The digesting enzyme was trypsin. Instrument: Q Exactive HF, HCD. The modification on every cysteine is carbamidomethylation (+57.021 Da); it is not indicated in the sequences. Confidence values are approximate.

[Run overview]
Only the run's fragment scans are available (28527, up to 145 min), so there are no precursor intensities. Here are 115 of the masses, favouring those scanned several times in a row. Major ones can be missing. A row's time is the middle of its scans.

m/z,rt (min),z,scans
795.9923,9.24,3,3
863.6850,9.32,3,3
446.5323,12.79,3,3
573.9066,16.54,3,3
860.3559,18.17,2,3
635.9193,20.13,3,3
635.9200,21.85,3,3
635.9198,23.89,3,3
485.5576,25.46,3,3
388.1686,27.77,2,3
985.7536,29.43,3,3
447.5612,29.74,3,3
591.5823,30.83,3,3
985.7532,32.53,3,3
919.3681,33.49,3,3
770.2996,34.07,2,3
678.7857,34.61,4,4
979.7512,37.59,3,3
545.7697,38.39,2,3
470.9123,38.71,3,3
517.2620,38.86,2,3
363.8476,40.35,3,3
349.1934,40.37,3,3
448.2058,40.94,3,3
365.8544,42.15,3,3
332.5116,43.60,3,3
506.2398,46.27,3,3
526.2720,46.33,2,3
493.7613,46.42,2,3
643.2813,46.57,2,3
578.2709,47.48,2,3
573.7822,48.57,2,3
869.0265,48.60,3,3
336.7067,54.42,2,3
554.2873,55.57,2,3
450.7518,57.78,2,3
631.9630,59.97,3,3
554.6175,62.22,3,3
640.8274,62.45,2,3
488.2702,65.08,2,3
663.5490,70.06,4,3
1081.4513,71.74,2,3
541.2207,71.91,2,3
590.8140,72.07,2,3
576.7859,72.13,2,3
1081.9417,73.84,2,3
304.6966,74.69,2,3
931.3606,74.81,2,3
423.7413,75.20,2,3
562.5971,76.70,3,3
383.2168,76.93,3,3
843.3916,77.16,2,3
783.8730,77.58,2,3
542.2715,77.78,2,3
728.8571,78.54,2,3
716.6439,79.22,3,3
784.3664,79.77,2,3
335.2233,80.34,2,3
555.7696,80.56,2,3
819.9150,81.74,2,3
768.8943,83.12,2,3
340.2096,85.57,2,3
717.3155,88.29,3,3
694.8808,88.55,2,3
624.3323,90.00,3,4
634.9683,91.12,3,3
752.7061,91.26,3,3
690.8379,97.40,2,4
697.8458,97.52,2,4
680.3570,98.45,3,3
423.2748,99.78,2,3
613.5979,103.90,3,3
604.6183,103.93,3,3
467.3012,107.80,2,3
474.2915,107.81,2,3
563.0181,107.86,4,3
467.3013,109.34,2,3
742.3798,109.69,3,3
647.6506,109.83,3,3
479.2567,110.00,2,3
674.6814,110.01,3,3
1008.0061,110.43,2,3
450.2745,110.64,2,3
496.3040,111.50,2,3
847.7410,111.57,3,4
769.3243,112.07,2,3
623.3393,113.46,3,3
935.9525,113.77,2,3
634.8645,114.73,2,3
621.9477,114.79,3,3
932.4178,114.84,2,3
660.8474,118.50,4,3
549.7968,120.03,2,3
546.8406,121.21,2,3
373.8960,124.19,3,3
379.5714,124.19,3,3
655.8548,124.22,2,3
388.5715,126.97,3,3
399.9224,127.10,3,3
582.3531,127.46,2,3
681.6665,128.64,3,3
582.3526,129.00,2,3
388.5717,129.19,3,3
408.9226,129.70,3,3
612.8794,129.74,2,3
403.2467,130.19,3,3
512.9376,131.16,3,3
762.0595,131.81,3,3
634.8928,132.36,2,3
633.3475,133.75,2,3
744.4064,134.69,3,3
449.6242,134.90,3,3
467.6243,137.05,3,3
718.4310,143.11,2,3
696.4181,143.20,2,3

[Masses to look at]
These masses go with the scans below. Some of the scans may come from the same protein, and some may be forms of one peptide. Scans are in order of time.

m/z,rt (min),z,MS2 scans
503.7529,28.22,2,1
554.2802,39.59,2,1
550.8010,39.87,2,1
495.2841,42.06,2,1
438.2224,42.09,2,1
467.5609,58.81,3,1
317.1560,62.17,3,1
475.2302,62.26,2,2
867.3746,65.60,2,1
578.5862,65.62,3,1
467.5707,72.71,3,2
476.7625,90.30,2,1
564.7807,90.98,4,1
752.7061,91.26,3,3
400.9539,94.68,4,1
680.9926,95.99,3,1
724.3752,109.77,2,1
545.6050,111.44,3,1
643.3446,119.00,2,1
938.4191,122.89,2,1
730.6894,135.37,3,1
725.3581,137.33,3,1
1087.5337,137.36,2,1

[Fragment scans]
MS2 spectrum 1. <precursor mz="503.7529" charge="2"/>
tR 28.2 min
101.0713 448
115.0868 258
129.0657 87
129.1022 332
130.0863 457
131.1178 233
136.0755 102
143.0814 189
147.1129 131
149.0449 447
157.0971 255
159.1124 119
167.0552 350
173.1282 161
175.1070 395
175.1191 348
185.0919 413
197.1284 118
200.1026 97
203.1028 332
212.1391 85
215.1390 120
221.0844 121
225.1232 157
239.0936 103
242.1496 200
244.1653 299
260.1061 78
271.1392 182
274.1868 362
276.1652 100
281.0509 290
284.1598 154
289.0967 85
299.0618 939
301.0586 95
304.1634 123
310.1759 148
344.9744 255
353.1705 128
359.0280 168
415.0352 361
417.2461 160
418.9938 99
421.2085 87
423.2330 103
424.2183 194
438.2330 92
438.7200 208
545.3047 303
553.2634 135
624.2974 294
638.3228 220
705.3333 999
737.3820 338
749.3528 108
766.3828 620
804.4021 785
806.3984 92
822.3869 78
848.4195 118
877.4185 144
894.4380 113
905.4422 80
Best hit: TTVCQIER
Chance of being right: 0.99
Assignments:
* 705.3333 = y5
* 804.4021 = y6
* 101.0713 = immonium Q
* 185.0919 = b2-H2O
* 175.1070 = a2
* 175.1191 = y1
* 203.1028 = b2
* 545.3047 = y4
* 417.2461 = y3
* 284.1598 = b3-H2O
* 353.1705 = y5++
* 304.1634 = y2
* 905.4422 = y7

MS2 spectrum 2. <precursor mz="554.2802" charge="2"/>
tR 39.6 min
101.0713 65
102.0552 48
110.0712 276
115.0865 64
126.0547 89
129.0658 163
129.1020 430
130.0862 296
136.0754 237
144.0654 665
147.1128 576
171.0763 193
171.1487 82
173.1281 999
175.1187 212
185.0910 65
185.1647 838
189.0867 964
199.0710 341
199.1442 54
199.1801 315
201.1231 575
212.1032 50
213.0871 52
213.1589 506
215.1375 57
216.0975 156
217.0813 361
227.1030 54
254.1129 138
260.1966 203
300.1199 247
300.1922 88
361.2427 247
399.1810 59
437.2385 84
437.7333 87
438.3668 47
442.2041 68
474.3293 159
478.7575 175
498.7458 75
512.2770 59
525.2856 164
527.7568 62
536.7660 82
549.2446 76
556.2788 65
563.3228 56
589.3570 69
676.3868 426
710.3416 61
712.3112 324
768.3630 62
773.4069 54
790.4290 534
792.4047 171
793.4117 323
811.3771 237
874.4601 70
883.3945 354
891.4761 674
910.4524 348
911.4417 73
Best hit: DTTNSDLTIK
Chance of being right: 0.99
Assignments:
* 189.0867 = a2
* 891.4761 = y8
* 147.1128 = y1
* 790.4290 = y7
* 129.1020 = y1-H2O
* 676.3868 = y6
* 217.0813 = b2
* 199.0710 = b2-H2O
* 130.0862 = y1-NH3
* 300.1199 = b3-H2O
* 361.2427 = y3
* 260.1966 = y2
* 474.3293 = y4
* 437.7333 = y8-NH3++
* 437.2385 = y8-H2O++
* 589.3570 = y5
* 773.4069 = y7-NH3

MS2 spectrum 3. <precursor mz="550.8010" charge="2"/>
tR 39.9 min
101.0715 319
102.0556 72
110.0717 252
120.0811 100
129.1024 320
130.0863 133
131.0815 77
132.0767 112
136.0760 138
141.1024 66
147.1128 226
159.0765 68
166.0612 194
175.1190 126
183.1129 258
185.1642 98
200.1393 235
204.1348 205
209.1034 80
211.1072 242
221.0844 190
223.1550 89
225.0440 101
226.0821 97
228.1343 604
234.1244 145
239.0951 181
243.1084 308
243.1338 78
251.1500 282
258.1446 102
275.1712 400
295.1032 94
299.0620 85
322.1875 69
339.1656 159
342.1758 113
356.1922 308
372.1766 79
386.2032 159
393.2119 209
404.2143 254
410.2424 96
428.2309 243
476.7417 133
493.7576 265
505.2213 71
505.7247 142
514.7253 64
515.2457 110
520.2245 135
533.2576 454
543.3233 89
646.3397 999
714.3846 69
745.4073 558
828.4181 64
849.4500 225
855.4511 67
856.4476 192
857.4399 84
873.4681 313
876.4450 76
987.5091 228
Best hit: INQVIEEAGK
Chance of being right: 0.99
Assignments:
* 646.3397 = y6
* 228.1343 = b2
* 745.4073 = y7
* 533.2576 = y5
* 275.1712 = y3
* 129.1024 = y1-H2O
* 101.0715 = immonium Q
* 873.4681 = y8
* 243.1084 = internal-NQ
* 356.1922 = b3
* 404.2143 = y4
* 428.2309 = y8-H2O++
* 211.1072 = b2-NH3
* 200.1393 = a2
* 987.5091 = y9
* 147.1128 = y1
* 204.1348 = y2
* 856.4476 = y8-NH3
* 339.1656 = b3-NH3
* 386.2032 = y4-H2O
* 130.0863 = y1-NH3
* 342.1758 = internal-NQV
* 515.2457 = y5-H2O
* 258.1446 = y3-NH3
* 372.1766 = internal-IEE
* 243.1338 = internal-IE
* 102.0556 = immonium E
* 855.4511 = y8-H2O

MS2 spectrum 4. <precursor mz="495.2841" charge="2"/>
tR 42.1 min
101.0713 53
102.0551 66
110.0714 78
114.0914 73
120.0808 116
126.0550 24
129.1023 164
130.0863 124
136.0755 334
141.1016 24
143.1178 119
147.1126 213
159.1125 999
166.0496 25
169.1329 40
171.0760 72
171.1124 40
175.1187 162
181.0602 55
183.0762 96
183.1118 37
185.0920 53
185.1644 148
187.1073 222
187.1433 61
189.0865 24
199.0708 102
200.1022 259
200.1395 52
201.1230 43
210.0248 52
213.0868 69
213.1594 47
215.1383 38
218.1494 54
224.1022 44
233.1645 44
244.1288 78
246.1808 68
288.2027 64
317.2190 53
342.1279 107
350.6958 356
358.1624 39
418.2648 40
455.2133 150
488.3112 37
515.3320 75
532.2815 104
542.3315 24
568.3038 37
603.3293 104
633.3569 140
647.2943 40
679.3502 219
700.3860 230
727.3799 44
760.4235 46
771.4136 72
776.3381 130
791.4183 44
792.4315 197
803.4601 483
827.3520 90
Best hit: SVGINTTVAK
Chance of being right: 0.99
Assignments:
* 159.1125 = a2
* 803.4601 = y8
* 187.1073 = b2
* 147.1126 = y1
* 129.1023 = y1-H2O
* 633.3569 = y6
* 130.0863 = y1-NH3
* 244.1288 = b3
* 218.1494 = y2
* 317.2190 = y3
* 200.1395 = y2-H2O
* 201.1230 = y2-NH3
* 418.2648 = y4

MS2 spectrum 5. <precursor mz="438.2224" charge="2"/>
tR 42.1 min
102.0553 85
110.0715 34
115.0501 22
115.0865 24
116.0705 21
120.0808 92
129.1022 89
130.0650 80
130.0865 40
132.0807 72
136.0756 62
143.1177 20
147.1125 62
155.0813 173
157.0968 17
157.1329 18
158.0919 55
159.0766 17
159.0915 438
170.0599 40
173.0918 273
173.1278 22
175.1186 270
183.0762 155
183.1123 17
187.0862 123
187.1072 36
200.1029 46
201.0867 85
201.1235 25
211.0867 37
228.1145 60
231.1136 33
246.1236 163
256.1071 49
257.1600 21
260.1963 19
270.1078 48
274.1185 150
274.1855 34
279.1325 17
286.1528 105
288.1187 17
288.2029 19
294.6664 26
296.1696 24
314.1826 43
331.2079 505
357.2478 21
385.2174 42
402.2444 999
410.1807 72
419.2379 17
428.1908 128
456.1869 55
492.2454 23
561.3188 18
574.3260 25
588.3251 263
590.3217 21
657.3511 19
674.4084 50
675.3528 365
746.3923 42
Best hit: EASWAGVR
Chance of being right: 0.99
Assignments:
* 402.2444 = y4
* 331.2079 = y3
* 159.0915 = immonium W
* 675.3528 = y6
* 173.0918 = a2
* 175.1186 = y1
* 588.3251 = y5
* 246.1236 = internal-SW-CO
* 183.0762 = b2-H2O
* 274.1185 = internal-SW
* 286.1528 = y5-NH3++
* 129.1022 = internal-GV-CO
* 102.0553 = a1
* 201.0867 = b2
* 456.1869 = b4-H2O
* 158.0919 = y1-NH3
* 256.1071 = internal-SW-H2O
* 270.1078 = b3-H2O
* 314.1826 = y3-NH3
* 746.3923 = y7
* 385.2174 = y4-NH3
* 274.1855 = y2
* 294.6664 = y5++
* 257.1600 = y2-NH3
* 657.3511 = y6-H2O
* 157.0968 = internal-GV
* 288.1187 = b3
* 159.0766 = internal-AS

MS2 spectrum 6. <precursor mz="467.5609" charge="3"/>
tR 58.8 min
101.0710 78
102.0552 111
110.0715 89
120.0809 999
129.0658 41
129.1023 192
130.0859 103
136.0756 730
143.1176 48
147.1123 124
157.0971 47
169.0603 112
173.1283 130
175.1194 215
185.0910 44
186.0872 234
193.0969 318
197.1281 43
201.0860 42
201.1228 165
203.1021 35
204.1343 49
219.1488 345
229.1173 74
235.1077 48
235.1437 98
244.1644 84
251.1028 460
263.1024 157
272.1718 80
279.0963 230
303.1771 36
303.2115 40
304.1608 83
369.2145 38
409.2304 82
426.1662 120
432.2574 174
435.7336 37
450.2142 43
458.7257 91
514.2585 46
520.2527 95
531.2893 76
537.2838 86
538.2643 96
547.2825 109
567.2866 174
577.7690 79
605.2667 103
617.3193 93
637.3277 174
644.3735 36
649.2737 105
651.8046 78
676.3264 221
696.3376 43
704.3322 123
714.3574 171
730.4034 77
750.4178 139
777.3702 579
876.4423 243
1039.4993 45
Best hit: VFDYVSE[Methyl]DERK
Chance of being right: 0.50
Assignments:
* 120.0809 = immonium F
* 136.0756 = immonium Y
* 777.3702 = y6
* 219.1488 = a2
* 876.4423 = y7
* 129.1023 = y1-H2O
* 432.2574 = y3
* 147.1123 = y1
* 426.1662 = internal-FDY
* 102.0552 = immonium E
* 547.2825 = y4
* 130.0859 = y1-NH3
* 520.2527 = y8++
* 577.7690 = y9++
* 1039.4993 = y8
* 303.2115 = y2

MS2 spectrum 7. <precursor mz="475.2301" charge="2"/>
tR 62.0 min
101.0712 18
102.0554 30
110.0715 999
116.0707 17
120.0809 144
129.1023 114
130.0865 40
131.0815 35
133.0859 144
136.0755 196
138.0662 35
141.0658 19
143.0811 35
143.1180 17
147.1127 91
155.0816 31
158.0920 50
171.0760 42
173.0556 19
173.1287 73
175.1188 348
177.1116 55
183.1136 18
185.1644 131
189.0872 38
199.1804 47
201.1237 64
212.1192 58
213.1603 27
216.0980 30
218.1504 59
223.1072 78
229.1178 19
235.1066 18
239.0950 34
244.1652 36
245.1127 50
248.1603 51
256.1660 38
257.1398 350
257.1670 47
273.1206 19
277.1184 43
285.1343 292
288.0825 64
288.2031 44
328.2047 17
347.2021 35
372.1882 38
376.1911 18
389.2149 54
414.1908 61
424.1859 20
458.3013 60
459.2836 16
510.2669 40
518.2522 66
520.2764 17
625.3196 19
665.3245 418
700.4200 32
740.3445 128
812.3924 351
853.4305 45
Best hit: HFFEVDR
Chance of being right: 0.99
Assignments:
* 110.0715 = immonium H
* 665.3245 = y5
* 812.3924 = y6
* 257.1398 = a2
* 175.1188 = y1
* 285.1343 = b2
* 120.0809 = immonium F
* 518.2522 = y4
* 201.1237 = internal-EV-CO
* 414.1908 = b3-H2O
* 389.2149 = y3
* 158.0920 = y1-NH3
* 277.1184 = internal-FE
* 372.1882 = y3-NH3
* 102.0554 = immonium E
* 424.1859 = internal-FFE
* 273.1206 = y2-NH3
* 229.1178 = internal-EV

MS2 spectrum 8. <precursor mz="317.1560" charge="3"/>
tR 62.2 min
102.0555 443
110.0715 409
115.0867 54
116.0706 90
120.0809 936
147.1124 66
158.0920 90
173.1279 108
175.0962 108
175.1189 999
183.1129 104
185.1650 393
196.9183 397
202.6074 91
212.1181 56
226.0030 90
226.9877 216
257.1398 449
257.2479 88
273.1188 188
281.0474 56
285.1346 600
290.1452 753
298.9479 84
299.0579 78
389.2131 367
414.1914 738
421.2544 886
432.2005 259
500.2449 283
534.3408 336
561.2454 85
The same neutral mass as scan 7, in a different charge state and at about the same time. Recurring here: scan 7's b2, y1 and y3.
Best hit: HFFEVDR
Chance of being right: 0.98
Assignments:
* 175.1189 = y1
* 120.0809 = immonium F
* 290.1452 = y2
* 414.1914 = b3-H2O
* 285.1346 = b2
* 257.1398 = a2
* 102.0555 = immonium E
* 110.0715 = immonium H
* 389.2131 = y3
* 500.2449 = y4-H2O
* 432.2005 = b3
* 273.1188 = y2-NH3
* 158.0920 = y1-NH3
* 561.2454 = b4

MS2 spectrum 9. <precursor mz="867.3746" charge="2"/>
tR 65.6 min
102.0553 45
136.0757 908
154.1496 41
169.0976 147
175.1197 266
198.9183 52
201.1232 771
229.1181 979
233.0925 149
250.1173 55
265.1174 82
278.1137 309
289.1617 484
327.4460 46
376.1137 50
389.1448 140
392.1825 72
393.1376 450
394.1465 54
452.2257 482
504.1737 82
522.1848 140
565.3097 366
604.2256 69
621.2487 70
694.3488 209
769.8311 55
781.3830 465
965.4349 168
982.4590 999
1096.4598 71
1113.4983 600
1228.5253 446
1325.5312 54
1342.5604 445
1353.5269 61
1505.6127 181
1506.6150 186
Best hit: VEYNDMNSSELYNR
Chance of being right: 0.99
Assignments:
* 982.4590 = y8
* 229.1181 = b2
* 136.0757 = immonium Y
* 201.1232 = a2
* 1113.4983 = y9
* 289.1617 = y2
* 452.2257 = y3
* 781.3830 = y6
* 393.1376 = internal-YND
* 1228.5253 = y10
* 1342.5604 = y11
* 565.3097 = y4
* 278.1137 = internal-YN
* 175.1197 = y1
* 694.3488 = y5
* 965.4349 = y8-NH3
* 522.1848 = internal-EYND
* 392.1825 = b3
* 1096.4598 = y9-NH3
* 621.2487 = b5
* 604.2256 = b5-NH3
* 250.1173 = internal-YN-CO
* 1325.5312 = y11-NH3
* 102.0553 = immonium E

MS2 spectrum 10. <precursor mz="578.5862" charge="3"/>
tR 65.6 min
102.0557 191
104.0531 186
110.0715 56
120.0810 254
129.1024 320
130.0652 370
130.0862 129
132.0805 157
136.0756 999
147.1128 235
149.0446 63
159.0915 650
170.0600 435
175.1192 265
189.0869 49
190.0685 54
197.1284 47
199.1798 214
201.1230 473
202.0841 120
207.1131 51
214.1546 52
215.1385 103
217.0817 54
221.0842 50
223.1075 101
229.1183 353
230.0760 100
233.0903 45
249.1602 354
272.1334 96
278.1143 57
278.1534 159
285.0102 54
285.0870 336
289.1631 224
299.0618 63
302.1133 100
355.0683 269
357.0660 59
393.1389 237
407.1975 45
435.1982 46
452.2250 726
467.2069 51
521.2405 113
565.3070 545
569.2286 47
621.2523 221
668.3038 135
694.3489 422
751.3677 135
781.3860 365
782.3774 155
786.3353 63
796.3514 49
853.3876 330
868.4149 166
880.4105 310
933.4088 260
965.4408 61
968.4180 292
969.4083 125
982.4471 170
Same neutral mass as scan 9, in a different charge state and at about the same time. The peaks in common include scan 9's b5, y1, y2, y3, y4, y5, y6 and y8.
Best hit: VEYNDMNSSELYNR
Chance of being right: 0.99
Assignments:
* 136.0756 = immonium Y
* 452.2250 = y3
* 565.3070 = y4
* 201.1230 = a2
* 694.3489 = y5
* 781.3860 = y6
* 229.1183 = b2
* 175.1192 = y1
* 393.1389 = internal-YND
* 289.1631 = y2
* 621.2523 = b5
* 102.0557 = immonium E
* 104.0531 = immonium M
* 982.4471 = y8
* 868.4149 = y7
* 202.0841 = internal-NS
* 230.0760 = internal-ND
* 272.1334 = y2-NH3
* 965.4408 = y8-NH3
* 278.1143 = internal-YN
* 217.0817 = internal-SE
* 189.0869 = internal-SE-CO
* 435.1982 = y3-NH3

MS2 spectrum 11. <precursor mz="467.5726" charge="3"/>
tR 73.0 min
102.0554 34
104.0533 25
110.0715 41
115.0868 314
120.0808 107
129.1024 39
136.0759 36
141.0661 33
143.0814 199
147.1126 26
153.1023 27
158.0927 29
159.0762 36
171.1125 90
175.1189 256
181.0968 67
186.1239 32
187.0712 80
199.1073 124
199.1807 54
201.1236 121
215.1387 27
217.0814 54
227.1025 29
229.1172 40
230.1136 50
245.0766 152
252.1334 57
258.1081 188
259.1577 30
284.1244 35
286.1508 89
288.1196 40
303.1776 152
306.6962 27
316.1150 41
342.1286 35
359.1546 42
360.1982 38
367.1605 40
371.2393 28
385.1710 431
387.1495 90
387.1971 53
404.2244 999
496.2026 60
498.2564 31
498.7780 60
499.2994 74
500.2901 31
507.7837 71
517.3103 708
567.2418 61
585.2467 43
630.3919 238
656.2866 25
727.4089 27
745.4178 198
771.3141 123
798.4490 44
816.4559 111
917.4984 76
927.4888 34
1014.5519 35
Best hit: AADEPTADLLTQR
Chance of being right: 0.99
Assignments:
* 404.2244 = y3
* 517.3103 = y4
* 385.1710 = internal-PTAD
* 115.0868 = a2
* 175.1189 = y1
* 630.3919 = y5
* 143.0814 = b2
* 745.4178 = y6
* 258.1081 = b3
* 245.0766 = internal-DE
* 303.1776 = y2
* 199.1073 = internal-PT
* 771.3141 = b8
* 201.1236 = internal-DL-CO
* 816.4559 = y7
* 171.1125 = internal-PT-CO
* 387.1495 = b4
* 286.1508 = y2-NH3
* 187.0712 = internal-AD
* 917.4984 = y8
* 499.2994 = y4-H2O
* 507.7837 = y9++
* 181.0968 = internal-PT-H2O
* 567.2418 = b6-H2O
* 498.7780 = y9-H2O++
* 217.0814 = internal-DE-CO
* 387.1971 = y3-NH3
* 230.1136 = a3
* 798.4490 = y7-H2O
* 585.2467 = b6
* 359.1546 = a4
* 316.1150 = internal-ADE
* 229.1172 = internal-DL
* 288.1196 = internal-TAD
* 159.0762 = internal-AD-CO
* 342.1286 = internal-DEP
* 1014.5519 = y9
* 102.0554 = immonium E
* 498.2564 = internal-PTADL
* 259.1577 = y4++
* 227.1025 = internal-EP
* 158.0927 = y1-NH3
* 306.6962 = y5-H2O++
* 727.4089 = y6-H2O
* 215.1387 = internal-LT
* 656.2866 = b7

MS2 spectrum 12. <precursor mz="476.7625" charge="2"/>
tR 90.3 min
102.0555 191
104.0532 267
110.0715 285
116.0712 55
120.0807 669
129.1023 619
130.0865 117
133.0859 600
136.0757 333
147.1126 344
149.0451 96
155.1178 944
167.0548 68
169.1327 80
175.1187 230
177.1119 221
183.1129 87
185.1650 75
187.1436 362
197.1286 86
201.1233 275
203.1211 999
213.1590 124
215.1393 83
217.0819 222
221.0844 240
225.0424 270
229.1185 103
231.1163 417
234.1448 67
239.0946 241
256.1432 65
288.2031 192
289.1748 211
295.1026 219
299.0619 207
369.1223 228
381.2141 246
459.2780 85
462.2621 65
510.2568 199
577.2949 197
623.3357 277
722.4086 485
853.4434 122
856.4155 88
Best hit: VMVLEFSK
Chance of being right: 0.99
Assignments:
* 203.1211 = a2
* 120.0807 = immonium F
* 129.1023 = y1-H2O
* 722.4086 = y6
* 231.1163 = b2
* 147.1126 = y1
* 623.3357 = y5
* 104.0532 = immonium M
* 381.2141 = y3
* 510.2568 = y4
* 102.0555 = immonium E
* 853.4434 = y7
* 130.0865 = y1-NH3
* 234.1448 = y2

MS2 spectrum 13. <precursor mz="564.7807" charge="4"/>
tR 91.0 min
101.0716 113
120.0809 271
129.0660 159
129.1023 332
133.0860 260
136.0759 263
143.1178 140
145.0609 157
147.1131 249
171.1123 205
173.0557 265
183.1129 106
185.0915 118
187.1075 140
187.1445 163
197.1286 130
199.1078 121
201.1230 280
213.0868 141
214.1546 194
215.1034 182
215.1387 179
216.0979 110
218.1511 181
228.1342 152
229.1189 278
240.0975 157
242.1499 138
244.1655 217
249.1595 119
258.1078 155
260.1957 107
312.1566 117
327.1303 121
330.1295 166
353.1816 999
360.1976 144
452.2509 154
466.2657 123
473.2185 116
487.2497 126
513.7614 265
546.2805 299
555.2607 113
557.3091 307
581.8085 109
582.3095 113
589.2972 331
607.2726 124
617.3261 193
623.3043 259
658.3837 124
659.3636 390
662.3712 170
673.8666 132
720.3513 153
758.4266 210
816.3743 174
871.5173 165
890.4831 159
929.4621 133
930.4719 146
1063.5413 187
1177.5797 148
Best hit: IYSDAGIVQISPSSTNPDYTK
Chance of being right: 0.85
Assignments:
* 129.1023 = y1-H2O
* 136.0759 = immonium Y
* 623.3043 = y5
* 147.1131 = y1
* 720.3513 = b7
* 607.2726 = b6
* 249.1595 = a2
* 312.1566 = y5++
* 555.2607 = y10++
* 101.0716 = immonium Q

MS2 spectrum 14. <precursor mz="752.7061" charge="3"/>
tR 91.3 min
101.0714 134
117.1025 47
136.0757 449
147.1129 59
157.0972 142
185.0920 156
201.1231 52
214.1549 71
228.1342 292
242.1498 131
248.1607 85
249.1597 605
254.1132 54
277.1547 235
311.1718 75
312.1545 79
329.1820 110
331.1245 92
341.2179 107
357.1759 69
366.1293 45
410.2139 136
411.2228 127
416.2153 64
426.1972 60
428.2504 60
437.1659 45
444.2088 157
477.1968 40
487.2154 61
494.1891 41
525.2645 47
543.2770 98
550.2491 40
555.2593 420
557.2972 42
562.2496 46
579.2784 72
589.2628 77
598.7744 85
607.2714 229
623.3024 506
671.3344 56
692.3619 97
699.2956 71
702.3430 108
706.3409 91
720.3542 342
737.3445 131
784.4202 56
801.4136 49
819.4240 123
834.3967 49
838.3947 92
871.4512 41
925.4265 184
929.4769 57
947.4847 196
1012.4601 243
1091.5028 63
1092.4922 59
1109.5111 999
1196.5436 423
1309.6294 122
Same neutral mass as scan 13, at another charge and at about the same time. The peaks in common include scan 13's b6, b7, y1, y5, y5++ and y10++.
Best hit: IYSDAGIVQISPSSTNPDYTK
Chance of being right: 0.99
Assignments:
* 1109.5111 = y10
* 249.1597 = a2
* 623.3024 = y5
* 136.0757 = immonium Y
* 1196.5436 = y11
* 555.2593 = y10++
* 720.3542 = b7
* 228.1342 = internal-VQ
* 1012.4601 = y9
* 277.1547 = b2
* 607.2714 = b6
* 947.4847 = b9
* 925.4265 = y8
* 185.0920 = internal-SP
* 157.0972 = internal-SP-CO
* 101.0714 = immonium Q
* 242.1498 = internal-QI
* 737.3445 = y6
* 411.2228 = y3
* 819.4240 = b8
* 1309.6294 = y12
* 329.1820 = internal-QIS
* 702.3430 = b7-H2O
* 341.2179 = internal-IVQ
* 692.3619 = a7
* 838.3947 = y7
* 331.1245 = internal-SDAG
* 248.1607 = y2
* 598.7744 = y11++
* 312.1545 = y5++
* 589.2628 = b6-H2O
* 311.1718 = internal-QIS-H2O
* 579.2784 = a6
* 214.1549 = internal-QI-CO
* 357.1759 = internal-DAGI
* 1091.5028 = y10-H2O
* 487.2154 = internal-PSSTN
* 428.2504 = internal-VQIS
* 147.1129 = y1
* 1092.4922 = y10-NH3
* 929.4769 = b9-H2O
* 201.1231 = internal-IS
* 801.4136 = b8-H2O
* 366.1293 = internal-YSD
* 437.1659 = internal-YSDA
* 550.2491 = b5
* 477.1968 = internal-PDYT

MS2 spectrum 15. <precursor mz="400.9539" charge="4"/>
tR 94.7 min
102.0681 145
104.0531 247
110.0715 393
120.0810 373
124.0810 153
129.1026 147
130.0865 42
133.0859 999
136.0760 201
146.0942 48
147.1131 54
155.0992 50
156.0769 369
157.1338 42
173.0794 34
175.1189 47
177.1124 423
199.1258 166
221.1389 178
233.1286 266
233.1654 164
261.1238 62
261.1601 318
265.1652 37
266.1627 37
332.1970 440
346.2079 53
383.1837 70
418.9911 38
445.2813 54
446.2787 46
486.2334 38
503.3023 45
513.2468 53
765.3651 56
Best hit: FLALMPYTDQHKH
Chance of being right: 0.99
Assignments:
* 332.1970 = b3
* 110.0715 = immonium H
* 120.0810 = immonium F
* 156.0769 = y1
* 261.1601 = b2
* 233.1286 = internal-PY-CO
* 104.0531 = immonium M
* 136.0760 = immonium Y
* 233.1654 = a2
* 383.1837 = y6++
* 261.1238 = internal-PY
* 765.3651 = y6
* 445.2813 = b4
* 513.2468 = y8++
* 266.1627 = y2-H2O

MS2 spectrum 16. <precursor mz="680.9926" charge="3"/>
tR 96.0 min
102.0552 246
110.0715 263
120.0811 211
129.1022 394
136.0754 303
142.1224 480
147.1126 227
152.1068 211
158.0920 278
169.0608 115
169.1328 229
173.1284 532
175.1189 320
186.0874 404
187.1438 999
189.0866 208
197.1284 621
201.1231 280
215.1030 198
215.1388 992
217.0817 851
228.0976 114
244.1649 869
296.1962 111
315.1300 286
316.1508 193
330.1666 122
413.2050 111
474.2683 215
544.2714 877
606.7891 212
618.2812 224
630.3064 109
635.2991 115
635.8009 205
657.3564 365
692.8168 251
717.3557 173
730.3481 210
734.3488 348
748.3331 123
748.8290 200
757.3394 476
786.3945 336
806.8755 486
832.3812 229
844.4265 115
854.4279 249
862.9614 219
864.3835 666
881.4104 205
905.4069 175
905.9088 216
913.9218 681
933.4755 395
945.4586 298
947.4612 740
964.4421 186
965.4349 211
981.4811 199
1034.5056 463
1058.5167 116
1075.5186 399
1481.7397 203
Best hit: LTVDVEDGHQGGVMEELGR
Chance of being right: 0.99
Assignments:
* 187.1438 = a2
* 215.1388 = b2
* 947.4612 = y9
* 913.9218 = y17++
* 864.3835 = y16++
* 197.1284 = b2-H2O
* 173.1284 = internal-TV-CO
* 806.8755 = y15++
* 757.3394 = y14++
* 186.0874 = internal-QG
* 1075.5186 = y10
* 734.3488 = y6
* 175.1189 = y1
* 201.1231 = internal-TV
* 158.0920 = y1-NH3
* 110.0715 = immonium H
* 692.8168 = y13++
* 102.0552 = immonium E
* 905.9088 = b17++ 13C
* 474.2683 = y4
* 606.7891 = y11++
* 748.8290 = y14-NH3++
* 215.1030 = internal-VD
* 316.1508 = internal-TVD
* 964.4421 = y18++
* 905.4069 = b17++
* 748.3331 = y14-H2O++
* 635.2991 = y12++
* 296.1962 = b3-H2O

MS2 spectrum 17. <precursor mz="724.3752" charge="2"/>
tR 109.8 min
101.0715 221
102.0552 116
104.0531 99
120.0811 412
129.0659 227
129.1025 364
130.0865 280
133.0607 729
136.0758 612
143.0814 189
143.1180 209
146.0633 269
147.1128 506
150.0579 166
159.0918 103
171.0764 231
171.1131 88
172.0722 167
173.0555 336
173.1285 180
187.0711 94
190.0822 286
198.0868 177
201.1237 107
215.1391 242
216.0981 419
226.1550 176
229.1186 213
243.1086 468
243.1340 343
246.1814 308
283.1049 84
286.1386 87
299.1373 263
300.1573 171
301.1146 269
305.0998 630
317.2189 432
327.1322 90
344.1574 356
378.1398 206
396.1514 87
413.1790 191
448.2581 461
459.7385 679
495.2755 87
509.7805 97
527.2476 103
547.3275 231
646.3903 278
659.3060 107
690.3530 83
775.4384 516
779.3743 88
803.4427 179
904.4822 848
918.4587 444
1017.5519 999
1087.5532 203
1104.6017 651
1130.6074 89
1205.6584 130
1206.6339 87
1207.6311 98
Best hit: AGNTSLEEVVMAVK
Chance of being right: 0.99
Assignments:
* 904.4822 = y8
* 1104.6017 = y10
* 775.4384 = y7
* 147.1128 = y1
* 243.1086 = b3
* 448.2581 = y4
* 317.2189 = y3
* 216.0981 = internal-NT
* 129.1025 = y1-H2O
* 344.1574 = b4
* 243.1340 = internal-LE
* 246.1814 = y2
* 130.0865 = y1-NH3
* 646.3903 = y6
* 215.1391 = internal-LE-CO
* 547.3275 = y5
* 129.0659 = b2
* 101.0715 = a2
* 229.1186 = internal-EV
* 143.1180 = internal-AV-CO
* 413.1790 = b5-H2O
* 173.1285 = internal-SL-CO
* 198.0868 = internal-NT-H2O
* 172.0722 = internal-GN
* 102.0552 = immonium E
* 201.1237 = internal-SL
* 527.2476 = b6-NH3
* 104.0531 = immonium M
* 327.1322 = b4-NH3
* 171.1131 = internal-AV

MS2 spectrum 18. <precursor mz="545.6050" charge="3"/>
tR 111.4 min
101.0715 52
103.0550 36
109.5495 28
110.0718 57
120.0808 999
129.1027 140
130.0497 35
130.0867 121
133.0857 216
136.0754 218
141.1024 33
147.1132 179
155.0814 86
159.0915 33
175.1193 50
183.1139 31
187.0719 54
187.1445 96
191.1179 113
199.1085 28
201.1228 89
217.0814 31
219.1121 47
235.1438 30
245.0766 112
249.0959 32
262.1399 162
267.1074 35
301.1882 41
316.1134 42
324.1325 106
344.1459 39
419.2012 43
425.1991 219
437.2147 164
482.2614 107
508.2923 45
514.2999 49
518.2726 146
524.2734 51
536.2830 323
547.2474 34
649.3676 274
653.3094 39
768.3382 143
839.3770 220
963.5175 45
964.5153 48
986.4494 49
Best hit: EHGLVIFADEVYDK
Chance of being right: 0.99
Assignments:
* 120.0808 = immonium F
* 536.2830 = b5
* 649.3676 = b6
* 839.3770 = y7
* 425.1991 = y3
* 136.0754 = immonium Y
* 147.1132 = y1
* 437.2147 = b4
* 262.1399 = y2
* 518.2726 = b5-H2O
* 768.3382 = y6
* 129.1027 = y1-H2O
* 130.0867 = y1-NH3
* 245.0766 = internal-DE
* 324.1325 = b3
* 110.0718 = immonium H
* 187.0719 = internal-AD
* 524.2734 = y4
* 986.4494 = y8
* 219.1121 = b4++
* 419.2012 = b4-H2O
* 316.1134 = internal-ADE
* 653.3094 = y5
* 344.1459 = internal-DEV
* 267.1074 = b2
* 249.0959 = b2-H2O
* 217.0814 = internal-DE-CO

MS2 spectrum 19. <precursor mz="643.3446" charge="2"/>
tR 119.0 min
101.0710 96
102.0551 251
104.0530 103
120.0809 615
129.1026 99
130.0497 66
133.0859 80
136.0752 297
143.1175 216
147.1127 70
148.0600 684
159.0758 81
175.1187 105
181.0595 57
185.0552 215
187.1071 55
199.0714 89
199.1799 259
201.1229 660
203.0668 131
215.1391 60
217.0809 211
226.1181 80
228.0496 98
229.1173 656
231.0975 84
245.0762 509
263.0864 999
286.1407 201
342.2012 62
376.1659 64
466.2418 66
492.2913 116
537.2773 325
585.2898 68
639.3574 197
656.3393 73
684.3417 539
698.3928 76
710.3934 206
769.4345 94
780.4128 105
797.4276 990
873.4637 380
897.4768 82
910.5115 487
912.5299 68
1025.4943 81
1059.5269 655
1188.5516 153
Best hit: TLNHAFIILDE
Chance of being right: 0.99
Assignments:
* 263.0864 = y2
* 797.4276 = b7
* 148.0600 = y1
* 201.1229 = internal-LD-CO
* 229.1173 = internal-LD
* 120.0809 = immonium F
* 684.3417 = b6
* 245.0762 = y2-H2O
* 910.5115 = b8
* 537.2773 = b5
* 102.0551 = immonium E
* 769.4345 = a7
* 130.0497 = y1-H2O
* 466.2418 = b4
* 376.1659 = y3
* 342.2012 = internal-ILD
* 215.1391 = b2

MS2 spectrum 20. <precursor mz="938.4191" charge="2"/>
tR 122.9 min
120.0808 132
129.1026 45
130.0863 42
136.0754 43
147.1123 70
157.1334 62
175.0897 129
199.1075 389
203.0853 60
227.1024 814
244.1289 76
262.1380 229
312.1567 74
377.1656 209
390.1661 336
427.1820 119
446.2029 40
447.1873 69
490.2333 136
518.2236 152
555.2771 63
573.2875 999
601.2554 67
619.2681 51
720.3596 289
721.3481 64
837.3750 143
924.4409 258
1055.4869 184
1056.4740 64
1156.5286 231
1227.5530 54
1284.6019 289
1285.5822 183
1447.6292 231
Best hit: MAPEYGATMGFFPVDDK
Chance of being right: 0.99
Assignments:
* 573.2875 = y5
* 227.1024 = internal-PE
* 199.1075 = internal-PE-CO
* 390.1661 = internal-PEY
* 720.3596 = y6
* 1284.6019 = y12
* 924.4409 = y8
* 1156.5286 = y10
* 1447.6292 = y13
* 262.1380 = y2
* 377.1656 = y3
* 1055.4869 = y9
* 518.2236 = internal-PEYGA
* 837.3750 = y15++
* 120.0808 = immonium F
* 175.0897 = a2
* 427.1820 = internal-PVDD
* 244.1289 = y2-H2O
* 312.1567 = internal-PVD
* 147.1123 = y1
* 447.1873 = internal-PEYG
* 555.2771 = y5-H2O
* 203.0853 = b2
* 1227.5530 = y11
* 619.2681 = internal-PEYGAT
* 129.1026 = y1-H2O
* 136.0754 = immonium Y
* 130.0863 = y1-NH3

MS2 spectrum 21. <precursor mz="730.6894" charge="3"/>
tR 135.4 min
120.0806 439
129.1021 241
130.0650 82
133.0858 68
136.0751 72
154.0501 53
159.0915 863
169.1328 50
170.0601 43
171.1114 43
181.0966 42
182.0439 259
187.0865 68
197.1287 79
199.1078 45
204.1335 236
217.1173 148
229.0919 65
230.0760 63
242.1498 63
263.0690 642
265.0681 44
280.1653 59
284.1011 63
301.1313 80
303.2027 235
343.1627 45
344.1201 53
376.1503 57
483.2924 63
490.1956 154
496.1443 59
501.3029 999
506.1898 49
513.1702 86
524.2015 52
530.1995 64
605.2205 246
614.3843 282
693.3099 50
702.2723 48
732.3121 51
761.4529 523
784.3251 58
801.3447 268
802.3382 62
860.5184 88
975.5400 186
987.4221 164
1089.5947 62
Best hit: DM[Oxidation]INDPVWNNDVFLPTVGK
Chance of being right: 0.99
Assignments:
* 501.3029 = y5
* 159.0915 = immonium W
* 263.0690 = b2
* 761.4529 = y7
* 120.0806 = immonium F
* 614.3843 = y6
* 801.3447 = b7
* 605.2205 = b5
* 129.1021 = y1-H2O
* 204.1335 = y2
* 303.2027 = y3
* 975.5400 = y9
* 987.4221 = b8
* 490.1956 = b4
* 860.5184 = y8
* 197.1287 = internal-PV
* 229.0919 = internal-NN
* 530.1995 = internal-WNND
* 242.1498 = y5-H2O++
* 483.2924 = y5-H2O
* 230.0760 = internal-ND
* 1089.5947 = y10
* 784.3251 = b7-NH3
* 376.1503 = b3
* 344.1201 = internal-NND
* 169.1328 = internal-PV-CO
* 702.2723 = b6
* 343.1627 = internal-IND
* 199.1078 = internal-PT
* 171.1114 = internal-PT-CO
* 181.0966 = internal-PT-H2O

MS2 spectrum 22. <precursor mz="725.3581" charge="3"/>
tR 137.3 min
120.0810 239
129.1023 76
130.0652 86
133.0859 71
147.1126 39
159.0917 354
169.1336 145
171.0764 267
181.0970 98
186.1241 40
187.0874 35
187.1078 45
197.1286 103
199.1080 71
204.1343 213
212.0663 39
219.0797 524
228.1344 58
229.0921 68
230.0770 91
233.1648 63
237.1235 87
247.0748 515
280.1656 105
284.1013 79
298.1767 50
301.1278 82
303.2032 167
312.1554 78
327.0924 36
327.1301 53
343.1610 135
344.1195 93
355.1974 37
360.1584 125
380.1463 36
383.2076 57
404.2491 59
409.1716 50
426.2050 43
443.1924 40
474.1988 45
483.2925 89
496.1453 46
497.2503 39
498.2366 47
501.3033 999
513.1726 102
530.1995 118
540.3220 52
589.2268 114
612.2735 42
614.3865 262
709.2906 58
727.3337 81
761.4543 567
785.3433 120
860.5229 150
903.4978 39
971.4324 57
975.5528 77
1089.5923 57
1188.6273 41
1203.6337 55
Relative to scan 21, this peptide measures about 15.99 Da lighter. Recurring here: scan 21's y2, y3, y5, y6, y7, y8, y9 and y10. Shifted by that mass: scan 21's b2 to 247.0748, b3 to 360.1584, b4 to 474.1988, b5 to 589.2268, b7 to 785.3433.
Best hit: DMINDPVWNNDVFLPTVGK
Chance of being right: 0.99
Assignments:
* 501.3033 = y5
* 761.4543 = y7
* 219.0797 = a2
* 247.0748 = b2
* 159.0917 = immonium W
* 614.3865 = y6
* 120.0810 = immonium F
* 204.1343 = y2
* 303.2032 = y3
* 860.5229 = y8
* 169.1336 = internal-PV-CO
* 343.1610 = internal-IND
* 360.1584 = b3
* 785.3433 = b7
* 530.1995 = internal-WNND
* 589.2268 = b5
* 280.1656 = internal-PTV-H2O
* 197.1286 = internal-PV
* 181.0970 = internal-PT-H2O
* 344.1195 = internal-NND
* 230.0770 = internal-ND
* 483.2925 = y5-H2O
* 301.1278 = internal-WN
* 312.1554 = internal-DPV
* 975.5528 = y9
* 129.1023 = y1-H2O
* 199.1080 = internal-PT
* 229.0921 = internal-NN
* 404.2491 = y4
* 228.1344 = internal-IN
* 383.2076 = internal-PVW
* 971.4324 = b8
* 1089.5923 = y10
* 1203.6337 = y11
* 327.1301 = internal-NDP
* 298.1767 = internal-PTV
* 498.2366 = internal-DPVW
* 187.1078 = y2-NH3
* 474.1988 = b4
* 186.1241 = y2-H2O
* 147.1126 = y1
* 497.2503 = internal-PVWN
* 355.1974 = internal-PTVG

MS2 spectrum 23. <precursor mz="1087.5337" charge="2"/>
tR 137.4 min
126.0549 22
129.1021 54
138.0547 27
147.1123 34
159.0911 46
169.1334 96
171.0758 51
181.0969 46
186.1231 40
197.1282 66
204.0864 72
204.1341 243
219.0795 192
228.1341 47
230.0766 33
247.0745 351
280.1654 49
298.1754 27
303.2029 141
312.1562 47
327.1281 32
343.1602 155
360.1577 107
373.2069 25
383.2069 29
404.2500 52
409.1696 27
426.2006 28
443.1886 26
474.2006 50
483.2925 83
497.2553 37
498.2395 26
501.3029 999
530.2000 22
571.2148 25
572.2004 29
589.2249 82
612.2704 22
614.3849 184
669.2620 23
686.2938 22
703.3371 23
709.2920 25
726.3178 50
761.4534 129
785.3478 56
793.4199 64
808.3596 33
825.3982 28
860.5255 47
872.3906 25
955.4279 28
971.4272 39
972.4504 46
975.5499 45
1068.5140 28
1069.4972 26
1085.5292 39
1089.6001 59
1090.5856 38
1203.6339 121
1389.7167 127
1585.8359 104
The same neutral mass as scan 22, at another charge and at about the same time. Recurring here: that scan's y4, y5, y6, y7, y8, y9, y10 and y11.
Best hit: DMINDPVWNNDVFLPTVGK
Chance of being right: 0.99
Assignments:
* 501.3029 = y5
* 247.0745 = b2
* 204.1341 = y2
* 219.0795 = a2
* 614.3849 = y6
* 343.1602 = internal-IND
* 303.2029 = y3
* 761.4534 = y7
* 1389.7167 = y12
* 1203.6339 = y11
* 360.1577 = b3
* 1585.8359 = y14
* 169.1334 = internal-PV-CO
* 483.2925 = y5-H2O
* 589.2249 = b5
* 197.1282 = internal-PV
* 793.4199 = y14++
* 1089.6001 = y10
* 785.3478 = b7
* 129.1021 = y1-H2O
* 404.2500 = y4
* 726.3178 = internal-PVWNND
* 474.2006 = b4
* 280.1654 = internal-PTV-H2O
* 860.5255 = y8
* 228.1341 = internal-IN
* 312.1562 = internal-DPV
* 159.0911 = immonium W
* 975.5499 = y9
* 186.1231 = y2-H2O
* 971.4272 = b8
* 147.1123 = y1
* 230.0766 = internal-ND
* 327.1281 = internal-NDP
* 572.2004 = b5-NH3
* 383.2069 = internal-PVW
* 426.2006 = internal-NDPV
* 298.1754 = internal-PTV
* 443.1886 = internal-NNDV
* 571.2148 = b5-H2O
* 530.2000 = internal-WNND

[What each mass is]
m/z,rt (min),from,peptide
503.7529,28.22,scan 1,TTVCQIER
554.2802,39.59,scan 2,DTTNSDLTIK
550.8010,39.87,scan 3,INQVIEEAGK
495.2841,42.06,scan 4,SVGINTTVAK
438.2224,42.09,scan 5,EASWAGVR
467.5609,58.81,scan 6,VFDYVSE[Methyl]DERK (uncertain)
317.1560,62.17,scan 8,HFFEVDR
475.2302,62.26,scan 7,HFFEVDR
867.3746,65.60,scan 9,VEYNDMNSSELYNR
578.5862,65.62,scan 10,VEYNDMNSSELYNR
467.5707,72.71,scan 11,AADEPTADLLTQR
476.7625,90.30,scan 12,VMVLEFSK
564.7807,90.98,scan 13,IYSDAGIVQISPSSTNPDYTK
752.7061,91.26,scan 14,IYSDAGIVQISPSSTNPDYTK
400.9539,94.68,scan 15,FLALMPYTDQHKH
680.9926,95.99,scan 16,LTVDVEDGHQGGVMEELGR
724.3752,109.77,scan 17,AGNTSLEEVVMAVK
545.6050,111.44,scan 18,EHGLVIFADEVYDK
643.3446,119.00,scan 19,TLNHAFIILDE
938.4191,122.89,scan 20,MAPEYGATMGFFPVDDK
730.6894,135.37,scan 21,DM[Oxidation]INDPVWNNDVFLPTVGK
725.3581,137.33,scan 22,DMINDPVWNNDVFLPTVGK
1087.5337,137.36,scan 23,DMINDPVWNNDVFLPTVGK